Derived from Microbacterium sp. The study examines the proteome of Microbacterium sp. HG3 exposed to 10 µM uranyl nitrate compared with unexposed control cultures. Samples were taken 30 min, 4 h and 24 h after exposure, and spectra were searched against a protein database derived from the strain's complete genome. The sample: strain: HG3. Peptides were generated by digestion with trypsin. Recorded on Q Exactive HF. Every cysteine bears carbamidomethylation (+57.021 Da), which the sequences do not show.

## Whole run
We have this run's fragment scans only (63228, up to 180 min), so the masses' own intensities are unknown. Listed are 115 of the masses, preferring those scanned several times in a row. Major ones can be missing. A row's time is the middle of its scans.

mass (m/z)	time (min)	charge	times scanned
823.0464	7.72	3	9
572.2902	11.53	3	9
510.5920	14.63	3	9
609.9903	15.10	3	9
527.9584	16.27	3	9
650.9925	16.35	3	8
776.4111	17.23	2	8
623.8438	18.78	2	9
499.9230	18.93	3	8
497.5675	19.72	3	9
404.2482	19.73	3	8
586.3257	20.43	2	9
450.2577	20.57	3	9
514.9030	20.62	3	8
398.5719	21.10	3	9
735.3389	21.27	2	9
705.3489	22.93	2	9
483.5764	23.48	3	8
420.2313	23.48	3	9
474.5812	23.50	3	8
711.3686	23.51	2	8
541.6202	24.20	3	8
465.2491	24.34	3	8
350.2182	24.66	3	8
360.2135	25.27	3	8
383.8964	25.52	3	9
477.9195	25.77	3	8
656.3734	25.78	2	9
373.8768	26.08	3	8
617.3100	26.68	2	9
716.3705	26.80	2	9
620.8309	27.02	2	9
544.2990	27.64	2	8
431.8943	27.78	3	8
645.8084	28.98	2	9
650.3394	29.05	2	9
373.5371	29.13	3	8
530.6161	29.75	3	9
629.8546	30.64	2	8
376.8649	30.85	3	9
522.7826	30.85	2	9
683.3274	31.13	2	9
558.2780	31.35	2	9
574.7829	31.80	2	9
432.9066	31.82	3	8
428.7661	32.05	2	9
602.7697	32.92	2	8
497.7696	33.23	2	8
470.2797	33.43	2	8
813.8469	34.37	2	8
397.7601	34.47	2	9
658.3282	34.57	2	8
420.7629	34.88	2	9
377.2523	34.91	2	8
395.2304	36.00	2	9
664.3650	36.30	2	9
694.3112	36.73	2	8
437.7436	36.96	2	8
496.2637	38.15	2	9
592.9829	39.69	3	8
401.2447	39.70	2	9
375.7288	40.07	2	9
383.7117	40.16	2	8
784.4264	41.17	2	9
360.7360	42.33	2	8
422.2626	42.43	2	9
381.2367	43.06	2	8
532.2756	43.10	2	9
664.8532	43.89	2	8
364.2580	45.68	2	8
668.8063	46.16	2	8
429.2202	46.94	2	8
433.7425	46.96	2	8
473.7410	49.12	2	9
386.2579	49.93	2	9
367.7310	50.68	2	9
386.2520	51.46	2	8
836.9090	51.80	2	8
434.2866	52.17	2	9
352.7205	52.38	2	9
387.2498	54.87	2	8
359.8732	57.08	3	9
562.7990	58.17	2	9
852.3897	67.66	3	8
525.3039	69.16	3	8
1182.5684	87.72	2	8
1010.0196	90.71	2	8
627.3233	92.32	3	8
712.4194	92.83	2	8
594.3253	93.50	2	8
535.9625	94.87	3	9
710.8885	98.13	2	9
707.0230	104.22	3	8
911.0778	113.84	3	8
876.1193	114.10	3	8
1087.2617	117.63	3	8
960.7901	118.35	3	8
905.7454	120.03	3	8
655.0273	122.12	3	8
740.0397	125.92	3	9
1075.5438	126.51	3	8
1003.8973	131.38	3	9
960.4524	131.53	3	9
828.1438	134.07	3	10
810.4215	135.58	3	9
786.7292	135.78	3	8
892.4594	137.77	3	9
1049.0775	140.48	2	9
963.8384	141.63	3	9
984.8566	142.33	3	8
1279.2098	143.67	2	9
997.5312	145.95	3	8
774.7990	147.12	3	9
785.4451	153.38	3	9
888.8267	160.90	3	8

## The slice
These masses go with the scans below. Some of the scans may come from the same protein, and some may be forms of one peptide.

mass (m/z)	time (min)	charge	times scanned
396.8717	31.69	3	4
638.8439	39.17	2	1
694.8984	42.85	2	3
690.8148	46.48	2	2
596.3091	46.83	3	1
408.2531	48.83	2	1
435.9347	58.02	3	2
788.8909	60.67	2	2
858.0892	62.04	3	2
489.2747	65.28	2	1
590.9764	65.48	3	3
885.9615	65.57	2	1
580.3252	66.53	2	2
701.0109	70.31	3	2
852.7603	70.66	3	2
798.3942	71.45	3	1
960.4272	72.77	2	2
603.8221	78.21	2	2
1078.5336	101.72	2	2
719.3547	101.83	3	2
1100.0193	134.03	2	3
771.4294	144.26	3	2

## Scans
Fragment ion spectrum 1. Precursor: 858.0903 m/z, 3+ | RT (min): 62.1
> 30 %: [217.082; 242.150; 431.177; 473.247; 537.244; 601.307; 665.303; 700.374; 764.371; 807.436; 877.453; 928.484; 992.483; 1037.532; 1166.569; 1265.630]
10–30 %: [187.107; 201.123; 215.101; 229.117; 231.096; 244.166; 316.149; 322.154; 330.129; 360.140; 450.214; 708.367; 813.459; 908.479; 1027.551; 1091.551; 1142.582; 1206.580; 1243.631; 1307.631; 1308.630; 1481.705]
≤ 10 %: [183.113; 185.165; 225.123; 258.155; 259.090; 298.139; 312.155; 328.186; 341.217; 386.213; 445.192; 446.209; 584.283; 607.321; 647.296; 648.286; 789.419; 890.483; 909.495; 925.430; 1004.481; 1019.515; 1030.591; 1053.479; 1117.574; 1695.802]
Putative IDs:
1. IQVEHTVTEEVTDVDLVQSQM(+15.99)R - almost certain
Fragment matches: 183.113 [int. TV-H2O], 187.107 [int. DV-CO], 201.123 [int. TV], 215.101 [int. DV], 217.082 [int. TD], 225.123 [b2-NH3], 229.117 [int. VE], 231.096 [int. TE], 242.150 [b2], 258.155 [y2-CH4SO], 259.090 [int. EE], 298.139 [int. VTD-H2O], 316.149 [int. VTD], 322.154 [y2], 328.186 [int. VDL], 330.129 [int. DVD], 341.217 [b3], 360.140 [int. TEE], 386.213 [y3-CH4SO], 431.177 [int. TDVD], 445.192 [int. EVTD], 450.214 [y3], 473.247 [y4-CH4SO], 537.244 [y4], 601.307 [y5-CH4SO], 607.321 [b5], 647.296 [y5-H2O], 665.303 [y5], 700.374 [y6-CH4SO], 708.367 [b6], 764.371 [y6], 789.419 [b7-H2O], 807.436 [b7], 813.459 [y7-CH4SO], 877.453 [y7], 890.483 [b8-H2O], 908.479 [b8], 928.484 [y8-CH4SO], 992.483 [y8], 1019.515 [b9-H2O], 1027.551 [y9-CH4SO], 1037.532 [b9], 1091.551 [y9], 1142.582 [y10-CH4SO], 1166.569 [b10], 1206.580 [y10], 1243.631 [y11-CH4SO], 1265.630 [b11], 1307.631 [y11], 1308.630 [y11 isotope], 1481.705 [b13], 1695.802 [b15]

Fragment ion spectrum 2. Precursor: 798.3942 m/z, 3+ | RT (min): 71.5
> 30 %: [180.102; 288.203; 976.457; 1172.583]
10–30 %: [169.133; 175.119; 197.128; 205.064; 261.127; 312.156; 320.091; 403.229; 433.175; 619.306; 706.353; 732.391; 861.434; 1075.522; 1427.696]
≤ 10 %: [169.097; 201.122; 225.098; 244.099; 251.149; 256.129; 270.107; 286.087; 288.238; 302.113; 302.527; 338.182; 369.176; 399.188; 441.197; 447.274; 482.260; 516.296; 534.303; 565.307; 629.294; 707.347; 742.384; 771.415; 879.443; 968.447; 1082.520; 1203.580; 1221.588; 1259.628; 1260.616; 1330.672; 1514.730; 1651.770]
Putative IDs:
1. IM(+15.99)GDPVLHSPASPVEEITDDVR - almost certain
Fragment matches: 175.119 [y1], 197.128 [b2-CH4SO], 256.129 [int. SPA], 261.127 [b2], 270.107 [int. GDP], 312.156 [int. DPV], 320.091 [int. M(+15.99)GD], 338.182 [int. LHS], 369.176 [b4-CH4SO], 433.175 [b4], 447.274 [int. PVLH], 534.303 [int. PVLHS], 629.294 [b6], 742.384 [b7], 861.434 [b8-H2O], 879.443 [b8], 976.457 [y8], 1075.522 [y9], 1172.583 [y10], 1203.580 [b12-H2O], 1221.588 [b12], 1259.628 [y11], 1330.672 [y12], 1427.696 [y13], 1514.730 [y14], 1651.770 [y15]

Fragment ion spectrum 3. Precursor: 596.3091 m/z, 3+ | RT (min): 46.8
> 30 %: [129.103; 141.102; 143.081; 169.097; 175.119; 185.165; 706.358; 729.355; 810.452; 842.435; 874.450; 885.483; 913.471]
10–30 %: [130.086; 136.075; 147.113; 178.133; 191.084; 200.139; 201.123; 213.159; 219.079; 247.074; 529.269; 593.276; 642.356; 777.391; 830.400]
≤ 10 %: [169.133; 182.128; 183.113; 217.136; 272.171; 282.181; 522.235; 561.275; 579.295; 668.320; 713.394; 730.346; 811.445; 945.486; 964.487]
Putative IDs:
1. RVETAGDLAPALAEAM(+15.99)R - almost certain
Fragment matches: 175.119 [y1], 282.181 [int. LAP], 522.235 [y4], 593.276 [y5], 642.356 [y6-CH4SO], 706.358 [y6], 713.394 [y7-CH4SO], 729.355 [b7], 777.391 [y7], 810.452 [y8-CH4SO], 842.435 [b8], 874.450 [y8], 885.483 [a9], 913.471 [b9], 945.486 [y9]

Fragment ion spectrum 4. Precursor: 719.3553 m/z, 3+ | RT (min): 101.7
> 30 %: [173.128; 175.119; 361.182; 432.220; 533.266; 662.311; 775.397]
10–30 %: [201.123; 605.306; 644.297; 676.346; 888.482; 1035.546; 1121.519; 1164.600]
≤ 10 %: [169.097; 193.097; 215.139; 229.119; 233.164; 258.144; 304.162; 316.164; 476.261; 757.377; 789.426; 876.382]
Putative IDs:
1. SIGYENAGTVEFLLETAGER - almost certain
Fragment matches: 173.128 [a2], 175.119 [y1], 201.123 [b2], 229.119 [int. VE], 258.144 [b3], 304.162 [y2], 361.182 [y3], 432.220 [y4], 533.266 [y5], 644.297 [y6-H2O], 662.311 [y6], 757.377 [y7-H2O], 775.397 [y7], 876.382 [b9-NH3], 888.482 [y8], 1035.546 [y9], 1121.519 [b11], 1164.600 [y10]

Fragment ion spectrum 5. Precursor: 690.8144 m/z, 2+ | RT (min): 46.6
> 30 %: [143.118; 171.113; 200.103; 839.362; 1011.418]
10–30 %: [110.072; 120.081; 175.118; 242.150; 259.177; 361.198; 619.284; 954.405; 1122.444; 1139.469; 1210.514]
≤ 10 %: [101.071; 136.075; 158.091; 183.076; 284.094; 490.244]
Putative IDs:
1. GLAQGDGYEEWR - almost certain
Fragment matches: 101.071 [imm Q], 136.075 [imm Y], 143.118 [a2], 158.091 [y1-NH3], 171.113 [b2], 175.118 [y1], 200.103 [int. AQ], 242.150 [b3], 361.198 [y2], 490.244 [y3], 619.284 [y4], 839.362 [y6], 1011.418 [y8], 1122.444 [y9-NH3], 1139.469 [y9], 1210.514 [y10]

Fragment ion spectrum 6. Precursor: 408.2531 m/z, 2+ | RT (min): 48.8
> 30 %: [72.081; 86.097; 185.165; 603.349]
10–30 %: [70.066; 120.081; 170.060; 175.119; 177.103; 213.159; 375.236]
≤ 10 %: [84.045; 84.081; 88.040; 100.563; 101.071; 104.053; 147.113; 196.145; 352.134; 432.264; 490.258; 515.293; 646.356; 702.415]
Putative IDs:
1. LVLDSLR - almost certain
Fragment matches: 72.081 [imm V], 86.097 [imm L/I], 88.040 [imm D], 175.119 [y1], 185.165 [a2], 213.159 [b2], 375.236 [y3], 490.258 [y4], 603.349 [y5], 702.415 [y6]

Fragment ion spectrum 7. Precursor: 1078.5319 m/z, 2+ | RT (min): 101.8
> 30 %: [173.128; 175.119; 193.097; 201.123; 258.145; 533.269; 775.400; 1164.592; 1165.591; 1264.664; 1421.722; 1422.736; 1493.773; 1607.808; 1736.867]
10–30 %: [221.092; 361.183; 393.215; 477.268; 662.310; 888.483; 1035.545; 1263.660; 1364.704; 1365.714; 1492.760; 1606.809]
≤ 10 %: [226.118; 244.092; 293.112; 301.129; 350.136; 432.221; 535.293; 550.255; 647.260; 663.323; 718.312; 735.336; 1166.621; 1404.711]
The same neutral mass as scan 4, at another charge and at about the same time. The peaks in common include scan 4's y3, y4, y5, y6, y7, y8, y9 and y10.
Putative IDs:
1. SIGYENAGTVEFLLETAGER - almost certain
Fragment matches: 173.128 [a2], 175.119 [y1], 193.097 [int. GY-CO], 201.123 [b2], 221.092 [int. GY], 244.092 [int. EN], 258.145 [b3], 293.112 [int. YE], 350.136 [int. GYE], 361.183 [y3], 432.221 [y4], 533.269 [y5], 550.255 [b5], 647.260 [b6-NH3], 662.310 [y6], 718.312 [b7-NH3], 735.336 [b7], 775.400 [y7], 888.483 [y8], 1035.545 [y9], 1164.592 [y10], 1165.591 [y10 isotope], 1263.660 [y11], 1264.664 [y11 isotope], 1364.704 [y12], 1365.714 [y12 isotope], 1404.711 [y13-NH3], 1421.722 [y13], 1492.760 [y14], 1493.773 [y14 isotope], 1606.809 [y15]

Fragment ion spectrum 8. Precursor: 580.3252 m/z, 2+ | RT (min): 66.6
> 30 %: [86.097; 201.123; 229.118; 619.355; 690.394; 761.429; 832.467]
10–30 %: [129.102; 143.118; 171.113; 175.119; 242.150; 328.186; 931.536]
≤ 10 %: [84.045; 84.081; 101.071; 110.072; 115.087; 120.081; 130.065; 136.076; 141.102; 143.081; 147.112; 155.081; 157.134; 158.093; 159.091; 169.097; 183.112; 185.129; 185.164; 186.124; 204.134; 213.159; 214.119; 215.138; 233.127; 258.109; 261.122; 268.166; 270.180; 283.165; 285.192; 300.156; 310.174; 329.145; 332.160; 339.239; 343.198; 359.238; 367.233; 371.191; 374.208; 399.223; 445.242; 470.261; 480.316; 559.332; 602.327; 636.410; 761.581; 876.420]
Putative IDs:
1. DLVAAAPYLAR - almost certain
Fragment matches: 86.097 [imm L/I], 115.087 [int. AA-CO], 136.076 [imm Y], 141.102 [int. AP-CO], 143.081 [int. AA], 143.118 [int. VA-CO], 157.134 [int. LA-CO], 158.093 [y1-NH3], 169.097 [int. AP], 171.113 [int. VA], 175.119 [y1], 185.129 [int. LA], 185.164 [int. LV-CO], 201.123 [a2], 213.159 [int. LV], 214.119 [int. AAA], 229.118 [b2], 233.127 [int. PY-CO], 242.150 [int. VAA], 261.122 [int. PY], 310.174 [b3-H2O], 328.186 [b3], 332.160 [int. APY], 359.238 [y3], 374.208 [int. PYL], 399.223 [b4], 445.242 [int. APYL], 470.261 [b5], 602.327 [y5-NH3], 619.355 [y5], 690.394 [y6], 761.429 [y7], 832.467 [y8], 931.536 [y9]
Likely interfering peptide: PGIVIVGVQWGDEGKGK, charge 3, m/z 580.32; its peaks: 147.112 [y1], 155.081 [b2], 204.134 [y2], 268.166 [b3], 367.233 [b4], 480.316 [b5], 636.410 [b7], 876.420 [y8]

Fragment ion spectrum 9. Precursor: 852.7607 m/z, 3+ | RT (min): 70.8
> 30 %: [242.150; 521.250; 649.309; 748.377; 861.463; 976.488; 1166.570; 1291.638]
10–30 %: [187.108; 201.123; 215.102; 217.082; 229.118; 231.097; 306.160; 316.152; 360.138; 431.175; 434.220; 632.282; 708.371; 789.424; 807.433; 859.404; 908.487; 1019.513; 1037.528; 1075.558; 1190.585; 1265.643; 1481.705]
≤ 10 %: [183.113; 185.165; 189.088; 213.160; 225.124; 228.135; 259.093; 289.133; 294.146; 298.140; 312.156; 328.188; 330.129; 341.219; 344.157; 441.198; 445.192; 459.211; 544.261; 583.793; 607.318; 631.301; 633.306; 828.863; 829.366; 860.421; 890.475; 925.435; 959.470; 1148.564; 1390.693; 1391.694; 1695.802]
Relative to scan 1, this peptide measures about 15.99 Da lighter. Recurring here: that scan's b6, b7, b8, b9, b10, b11, b13 and b15. Moved by the same mass: scan 1's y2 to 306.160, y3 to 434.220, y4 to 521.250, y5 to 649.309, y6 to 748.377.
Putative IDs:
1. IQVEHTVTEEVTDVDLVQSQMR - almost certain
Fragment matches: 183.113 [int. TV-H2O], 185.165 [int. LV-CO], 187.108 [int. DV-CO], 189.088 [int. TD-CO], 201.123 [int. TV], 213.160 [int. LV], 215.102 [int. DV], 217.082 [int. TD], 225.124 [b2-NH3], 228.135 [int. QV], 229.118 [int. VE], 231.097 [int. TE], 242.150 [b2], 259.093 [int. EE], 289.133 [y2-NH3], 306.160 [y2], 316.152 [y5-H2O++], 328.188 [int. VDL], 330.129 [int. DVD], 341.219 [b3], 344.157 [int. QSQ], 360.138 [int. TEE], 431.175 [int. TDVD], 434.220 [y3], 445.192 [int. EVTD], 459.211 [int. VTEE], 521.250 [y4], 583.793 [b10++], 607.318 [b5], 631.301 [y5-H2O], 632.282 [y5-NH3], 649.309 [y5], 708.371 [b6], 748.377 [y6], 789.424 [b7-H2O], 807.433 [b7], 861.463 [y7], 890.475 [b8-H2O], 908.487 [b8], 959.470 [y8-NH3], 976.488 [y8], 1019.513 [b9-H2O], 1037.528 [b9], 1075.558 [y9], 1148.564 [b10-H2O], 1166.570 [b10], 1190.585 [y10], 1265.643 [b11], 1291.638 [y11], 1390.693 [y12], 1391.694 [y12 isotope], 1481.705 [b13], 1695.802 [b15]

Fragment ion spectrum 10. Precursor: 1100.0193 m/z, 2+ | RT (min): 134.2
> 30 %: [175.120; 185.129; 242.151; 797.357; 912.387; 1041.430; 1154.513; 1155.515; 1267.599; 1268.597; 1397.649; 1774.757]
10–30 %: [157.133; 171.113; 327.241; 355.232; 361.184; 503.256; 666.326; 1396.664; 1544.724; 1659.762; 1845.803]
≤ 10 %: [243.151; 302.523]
Putative IDs:
1. ALGLADDFELIEDMYAAADR - almost certain
Fragment matches: 157.133 [a2], 171.113 [int. LG], 175.120 [y1], 185.129 [b2], 242.151 [b3], 327.241 [a4], 355.232 [b4], 361.184 [y3], 503.256 [y5], 666.326 [y6], 797.357 [y7], 912.387 [y8], 1041.430 [y9], 1154.513 [y10], 1155.515 [y10 isotope], 1267.599 [y11], 1268.597 [y11 isotope], 1396.664 [y12]

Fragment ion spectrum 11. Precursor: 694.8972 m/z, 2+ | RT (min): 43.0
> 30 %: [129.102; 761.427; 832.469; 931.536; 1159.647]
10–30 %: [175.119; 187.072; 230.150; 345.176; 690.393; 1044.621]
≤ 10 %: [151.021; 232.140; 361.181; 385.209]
Relative to scan 8, this peptide measures about 229.14 Da heavier. Shared peaks include scan 8's y1, y6, y7, y8 and y9.
Putative IDs:
1. TKDLVAAAPYLAR - almost certain
Fragment matches: 175.119 [y1], 230.150 [b2], 345.176 [b3], 690.393 [y6], 761.427 [y7], 832.469 [y8], 931.536 [y9], 1044.621 [y10], 1159.647 [y11]

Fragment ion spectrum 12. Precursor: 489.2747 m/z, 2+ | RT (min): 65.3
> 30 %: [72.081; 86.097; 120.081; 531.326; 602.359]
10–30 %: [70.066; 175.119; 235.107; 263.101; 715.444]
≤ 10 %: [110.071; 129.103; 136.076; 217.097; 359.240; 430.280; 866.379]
Putative IDs:
1. FDLATAIAR - highly likely
2. FDLAATLAR - less likely
Another sequence also explains some of the peaks.
Fragment matches (first sequence): 86.097 [imm L/I], 120.081 [imm F], 175.119 [y1], 235.107 [a2], 263.101 [b2], 359.240 [y3], 430.280 [y4], 531.326 [y5], 602.359 [y6], 715.444 [y7]

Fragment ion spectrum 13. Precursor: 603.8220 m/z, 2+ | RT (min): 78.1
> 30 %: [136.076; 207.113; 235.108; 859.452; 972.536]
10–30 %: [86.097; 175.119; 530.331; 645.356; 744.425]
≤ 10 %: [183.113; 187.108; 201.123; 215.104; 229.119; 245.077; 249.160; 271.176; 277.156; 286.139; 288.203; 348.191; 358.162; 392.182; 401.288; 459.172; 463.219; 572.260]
Putative IDs:
1. AYLDVDEIIR - almost certain
Fragment matches: 86.097 [imm L/I], 136.076 [imm Y], 175.119 [y1], 187.108 [int. DV-CO], 201.123 [int. LD-CO], 207.113 [a2], 215.104 [int. DV], 229.119 [int. LD], 235.108 [b2], 245.077 [int. DE], 249.160 [int. YL-CO], 271.176 [y2-NH3], 277.156 [int. YL], 288.203 [y2], 348.191 [b3], 358.162 [int. DEI], 392.182 [int. YLD], 401.288 [y3], 459.172 [int. DVDE], 463.219 [b4], 530.331 [y4], 645.356 [y5], 744.425 [y6], 859.452 [y7], 972.536 [y8]

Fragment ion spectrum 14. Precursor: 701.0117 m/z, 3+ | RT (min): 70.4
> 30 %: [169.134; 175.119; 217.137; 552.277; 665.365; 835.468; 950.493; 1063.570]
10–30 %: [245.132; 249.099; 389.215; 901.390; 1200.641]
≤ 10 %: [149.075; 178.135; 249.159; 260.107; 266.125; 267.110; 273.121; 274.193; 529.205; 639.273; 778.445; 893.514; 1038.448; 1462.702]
Putative IDs:
1. IMQHEFDHLDGILYVDR - almost certain
Fragment matches: 175.119 [y1], 217.137 [a2], 245.132 [b2], 249.099 [int. HE-H2O], 260.107 [int. MQ], 266.125 [int. QH], 267.110 [int. HE], 273.121 [y2-NH3], 389.215 [y3], 529.205 [int. HEFD], 552.277 [y4], 665.365 [y5], 778.445 [y6], 835.468 [y7], 901.390 [b7], 950.493 [y8], 1038.448 [b8], 1063.570 [y9], 1200.641 [y10]

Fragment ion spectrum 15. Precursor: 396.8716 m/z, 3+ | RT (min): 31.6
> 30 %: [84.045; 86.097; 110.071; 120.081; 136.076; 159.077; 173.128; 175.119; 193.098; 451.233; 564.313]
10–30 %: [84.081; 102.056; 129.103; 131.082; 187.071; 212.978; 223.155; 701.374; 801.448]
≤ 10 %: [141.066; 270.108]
Putative IDs:
1. TGETVHLFER - almost certain
Fragment matches: 84.045 [imm E-H2O], 86.097 [imm L/I], 102.056 [imm E], 110.071 [imm H], 120.081 [imm F], 131.082 [a2], 141.066 [b2-H2O], 159.077 [b2], 175.119 [y1], 187.071 [int. GE], 270.108 [b3-H2O], 451.233 [y3], 564.313 [y4], 701.374 [y5]

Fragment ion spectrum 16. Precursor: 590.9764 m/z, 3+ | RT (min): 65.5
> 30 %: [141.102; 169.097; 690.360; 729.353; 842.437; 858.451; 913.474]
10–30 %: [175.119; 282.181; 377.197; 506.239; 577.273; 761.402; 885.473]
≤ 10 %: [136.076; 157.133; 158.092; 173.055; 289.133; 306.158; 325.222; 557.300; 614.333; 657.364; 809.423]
Compared with scan 3, this peptide measures about 16.00 Da lighter. Shared peaks include scan 3's b7, b8, b9 and y1. Moved by the same mass: that scan's y4 to 506.239, y5 to 577.273, y6 to 690.360, y7 to 761.402, y8 to 858.451.
Putative IDs:
1. RVETAGDLAPALAEAMR - almost certain
Fragment matches: 141.102 [int. AP-CO], 158.092 [y1-NH3], 169.097 [int. AP], 173.055 [int. GD], 175.119 [y1], 282.181 [int. LAP], 289.133 [y2-NH3], 306.158 [y2], 377.197 [y3], 506.239 [y4], 557.300 [b5], 577.273 [y5], 690.360 [y6], 729.353 [b7], 761.402 [y7], 842.437 [b8], 858.451 [y8], 913.474 [b9]

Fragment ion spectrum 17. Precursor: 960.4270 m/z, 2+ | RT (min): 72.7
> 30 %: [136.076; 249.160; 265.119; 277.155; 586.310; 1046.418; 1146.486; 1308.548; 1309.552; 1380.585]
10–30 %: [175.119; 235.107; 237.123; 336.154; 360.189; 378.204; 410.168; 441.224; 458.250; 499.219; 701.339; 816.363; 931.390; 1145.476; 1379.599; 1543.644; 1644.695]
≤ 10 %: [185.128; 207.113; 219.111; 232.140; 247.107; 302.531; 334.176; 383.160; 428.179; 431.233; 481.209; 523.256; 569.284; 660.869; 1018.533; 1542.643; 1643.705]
Putative IDs:
1. IYTYAYVDDDDQPWR - almost certain
Fragment matches: 136.076 [imm Y], 175.119 [y1], 207.113 [int. YA-CO], 235.107 [int. YA], 237.123 [int. YT-CO], 247.107 [int. YT-H2O], 249.160 [a2], 265.119 [int. YT], 277.155 [b2], 334.176 [int. AYV], 336.154 [int. TYA], 360.189 [b3-H2O], 378.204 [b3], 410.168 [int. YTY-H2O], 428.179 [int. YTY], 441.224 [y3-NH3], 458.250 [y3], 499.219 [int. YTYA], 523.256 [b4-H2O], 569.284 [y4-NH3], 586.310 [y4], 701.339 [y5], 816.363 [y6], 931.390 [y7], 1046.418 [y8], 1145.476 [y9], 1308.548 [y10], 1309.552 [y10 isotope], 1379.599 [y11], 1542.643 [y12], 1643.705 [y13]

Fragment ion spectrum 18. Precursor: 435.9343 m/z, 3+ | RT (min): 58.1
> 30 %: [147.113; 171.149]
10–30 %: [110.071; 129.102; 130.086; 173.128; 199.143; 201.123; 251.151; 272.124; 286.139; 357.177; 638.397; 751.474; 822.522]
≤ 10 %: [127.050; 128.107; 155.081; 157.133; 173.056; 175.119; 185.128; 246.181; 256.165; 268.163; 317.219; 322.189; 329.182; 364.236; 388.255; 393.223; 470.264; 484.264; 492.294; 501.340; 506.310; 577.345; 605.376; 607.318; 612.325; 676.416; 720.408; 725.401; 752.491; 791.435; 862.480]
Putative IDs:
1. VVGDLALHLAAVK - almost certain
Fragment matches: 110.071 [imm H], 129.102 [y1-H2O], 130.086 [y1-NH3], 147.113 [y1], 157.133 [int. LA-CO], 171.149 [a2], 173.056 [int. GD], 185.128 [int. LA], 199.143 [b2], 246.181 [y2], 251.151 [int. LH], 256.165 [b3], 272.124 [int. VGD], 286.139 [int. GDL], 317.219 [y3], 322.189 [int. ALH], 357.177 [int. GDLA], 364.236 [int. LHL], 388.255 [y4], 393.223 [int. HLAA], 501.340 [y5], 638.397 [y6], 751.474 [y7], 822.522 [y8]

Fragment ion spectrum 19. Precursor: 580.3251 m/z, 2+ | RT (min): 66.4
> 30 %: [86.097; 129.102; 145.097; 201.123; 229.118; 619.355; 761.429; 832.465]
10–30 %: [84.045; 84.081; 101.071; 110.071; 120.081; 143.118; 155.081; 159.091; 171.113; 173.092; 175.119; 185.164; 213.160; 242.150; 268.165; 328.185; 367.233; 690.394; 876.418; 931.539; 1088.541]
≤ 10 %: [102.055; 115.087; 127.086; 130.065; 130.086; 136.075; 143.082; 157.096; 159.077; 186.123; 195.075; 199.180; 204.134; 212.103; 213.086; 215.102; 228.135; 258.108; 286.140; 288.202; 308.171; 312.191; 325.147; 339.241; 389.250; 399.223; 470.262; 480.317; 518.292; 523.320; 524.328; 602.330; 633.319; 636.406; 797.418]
Same precursor as scan 8 and at about the same time. The peaks in common include scan 8's b4, b5, y1, y5, y6, y7, y8 and y9.
Putative IDs:
1. DLVAAAPYLAR - almost certain
Fragment matches: 86.097 [imm L/I], 115.087 [int. AA-CO], 136.075 [imm Y], 143.082 [int. AA], 143.118 [int. VA-CO], 171.113 [int. VA], 175.119 [y1], 185.164 [int. LV-CO], 201.123 [a2], 213.160 [int. LV], 229.118 [b2], 242.150 [int. VAA], 328.185 [b3], 399.223 [b4], 470.262 [b5], 602.330 [y5-NH3], 619.355 [y5], 690.394 [y6], 761.429 [y7], 832.465 [y8], 931.539 [y9]
Likely interfering peptide: PGIVIVGVQWGDEGKGK, charge 3, m/z 580.32; its peaks: 155.081 [b2], 204.134 [y2], 268.165 [b3], 367.233 [b4], 389.250 [y4], 480.317 [b5], 518.292 [y5], 633.319 [y6], 636.406 [b7], 876.418 [y8]

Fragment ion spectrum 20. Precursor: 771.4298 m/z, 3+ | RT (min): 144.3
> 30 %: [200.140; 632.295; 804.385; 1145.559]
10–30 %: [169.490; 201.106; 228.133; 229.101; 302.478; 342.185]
Putative IDs:
1. NLLGTLLLSAGIPMLTAGDEVGR at M+1 - about even
Fragment matches: 200.140 [a2], 201.106 [int. PM-CO], 228.133 [b2], 229.101 [int. PM], 342.185 [int. IPM], 632.295 [y6], 804.385 [y8], 1145.559 [y11]

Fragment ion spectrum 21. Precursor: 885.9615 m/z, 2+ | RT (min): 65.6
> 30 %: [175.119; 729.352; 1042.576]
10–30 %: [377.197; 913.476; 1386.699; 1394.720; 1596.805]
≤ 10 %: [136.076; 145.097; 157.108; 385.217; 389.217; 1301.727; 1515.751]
The same neutral mass as scan 16, in a different charge state and at about the same time. Recurring here: scan 16's b7, b9, y1 and y3.
Putative IDs:
1. RVETAGDLAPALAEAMR - highly likely
Fragment matches: 157.108 [y1-H2O], 175.119 [y1], 377.197 [y3], 385.217 [b3], 729.352 [b7], 913.476 [b9], 1042.576 [y10], 1386.699 [y14], 1394.720 [b14], 1515.751 [y15], 1596.805 [b16]

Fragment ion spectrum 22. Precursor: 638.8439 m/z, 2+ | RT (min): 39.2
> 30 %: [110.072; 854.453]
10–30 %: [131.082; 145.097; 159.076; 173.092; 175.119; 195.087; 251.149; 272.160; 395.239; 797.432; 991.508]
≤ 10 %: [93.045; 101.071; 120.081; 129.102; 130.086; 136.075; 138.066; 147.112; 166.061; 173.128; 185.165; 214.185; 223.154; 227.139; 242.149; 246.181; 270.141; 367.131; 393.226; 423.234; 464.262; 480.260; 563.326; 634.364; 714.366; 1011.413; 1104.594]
Putative IDs:
1. TALHGYAVAFAR - almost certain
Fragment matches: 110.072 [imm H], 120.081 [imm F], 136.075 [imm Y], 145.097 [a2], 173.092 [b2], 175.119 [y1], 195.087 [int. HG], 223.154 [int. LH-CO], 242.149 [int. AVA], 251.149 [int. LH], 393.226 [y3], 395.239 [a4], 423.234 [b4], 464.262 [y4], 480.260 [b5], 563.326 [y5], 634.364 [y6], 714.366 [b7], 797.432 [y7], 854.453 [y8], 991.508 [y9], 1104.594 [y10]

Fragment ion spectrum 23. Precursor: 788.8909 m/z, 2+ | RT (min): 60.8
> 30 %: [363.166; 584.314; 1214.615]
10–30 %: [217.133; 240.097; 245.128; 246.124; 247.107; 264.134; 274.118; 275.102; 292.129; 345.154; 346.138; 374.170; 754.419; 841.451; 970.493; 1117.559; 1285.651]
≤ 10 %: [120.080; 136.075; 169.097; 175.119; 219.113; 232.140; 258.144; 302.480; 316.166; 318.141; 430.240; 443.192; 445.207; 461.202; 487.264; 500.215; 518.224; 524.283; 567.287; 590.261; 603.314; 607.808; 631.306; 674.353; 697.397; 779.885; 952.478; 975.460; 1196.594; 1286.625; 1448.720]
Putative IDs:
1. QYAPFESGLPGPTGR - almost certain
Fragment matches: 120.080 [imm F], 136.075 [imm Y], 169.097 [int. AP], 175.119 [y1], 217.133 [int. PF-CO], 232.140 [y2], 245.128 [int. PF], 258.144 [int. SGL], 264.134 [a2], 274.118 [b2-H2O], 275.102 [b2-NH3], 292.129 [b2], 316.166 [int. APF], 345.154 [b3-H2O], 346.138 [b3-NH3], 363.166 [b3], 374.170 [int. PFE], 430.240 [y4], 443.192 [b4-NH3], 445.207 [int. APFE], 461.202 [int. PFES], 487.264 [y5], 518.224 [int. PFESG], 567.287 [y6-NH3], 584.314 [y6], 590.261 [b5-NH3], 607.808 [y12++], 631.306 [int. PFESGL], 697.397 [y7], 754.419 [y8], 779.885 [precursor-H2O++], 841.451 [y9], 952.478 [y10-H2O], 970.493 [y10], 975.460 [b9-H2O], 1117.559 [y11], 1196.594 [y12-H2O], 1214.615 [y12], 1285.651 [y13], 1448.720 [y14]

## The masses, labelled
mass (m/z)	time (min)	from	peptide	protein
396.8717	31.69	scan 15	TGETVHLFER	Pyruvate carboxylase (A0AAD3X5Q4)
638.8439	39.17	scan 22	TALHGYAVAFAR	Pyruvate carboxylase (A0AAD3X5Q4)
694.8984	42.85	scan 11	TKDLVAAAPYLAR	Pyruvate carboxylase (A0AAD3X5Q4)
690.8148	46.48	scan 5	GLAQGDGYEEWR	glgX
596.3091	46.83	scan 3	RVETAGDLAPALAEAM(+15.99)R	Pyruvate carboxylase (A0AAD3X5Q4)
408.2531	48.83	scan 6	LVLDSLR	glgX
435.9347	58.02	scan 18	VVGDLALHLAAVK	Pyruvate carboxylase (A0AAD3X5Q4)
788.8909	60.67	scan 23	QYAPFESGLPGPTGR	Pyruvate carboxylase (A0AAD3X5Q4)
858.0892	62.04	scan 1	IQVEHTVTEEVTDVDLVQSQM(+15.99)R	Pyruvate carboxylase (A0AAD3X5Q4)
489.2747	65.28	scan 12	FDLATAIAR	glgX
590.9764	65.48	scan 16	RVETAGDLAPALAEAMR	Pyruvate carboxylase (A0AAD3X5Q4)
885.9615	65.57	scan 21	RVETAGDLAPALAEAMR	Pyruvate carboxylase (A0AAD3X5Q4)
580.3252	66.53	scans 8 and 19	DLVAAAPYLAR	Pyruvate carboxylase (A0AAD3X5Q4)
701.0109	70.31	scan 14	IMQHEFDHLDGILYVDR	def
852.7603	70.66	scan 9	IQVEHTVTEEVTDVDLVQSQMR	Pyruvate carboxylase (A0AAD3X5Q4)
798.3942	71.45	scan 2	IM(+15.99)GDPVLHSPASPVEEITDDVR	a variant or close relative of def
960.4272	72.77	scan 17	IYTYAYVDDDDQPWR	def
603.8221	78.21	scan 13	AYLDVDEIIR	Pyruvate carboxylase (A0AAD3X5Q4) (or a close relative)
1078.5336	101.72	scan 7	SIGYENAGTVEFLLETAGER	Pyruvate carboxylase (A0AAD3X5Q4)
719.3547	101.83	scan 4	SIGYENAGTVEFLLETAGER	Pyruvate carboxylase (A0AAD3X5Q4)
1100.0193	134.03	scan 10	ALGLADDFELIEDMYAAADR	Pyruvate carboxylase (A0AAD3X5Q4)
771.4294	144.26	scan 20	NLLGTLLLSAGIPMLTAGDEVGR at M+1 (uncertain)	glgX, if the peptide is right

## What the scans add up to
- Scans 1, 3, 4, 7, 8, 9, 10, 11, 13, 15, 16, 18, 19, 21, 22 and 23: 11 peptides of Pyruvate carboxylase (F6W70_10440, A0AAD3X5Q4, Microbacterium maritypicum). These scans cover residues 60-69, 170-186, 218-227, 253-284, 297-318, 550-562, 810-824, 844-863 and 877-889 of its 1135 residues. 1 of the peptides could also come from a close relative.
- Scans 2, 14 and 17: 3 peptides of Peptide deformylase (def, A0ACD4BAC2, Microbacterium maritypicum) or of its close relatives.
- Scans 5, 6 and 12: 3 peptides of Glycogen debranching protein GlgX (glgX, A0ACD4B1J9, Microbacterium maritypicum). These scans cover residues 106-117, 311-317 and 330-338 of its 690 residues. Scan 20 may belong here too.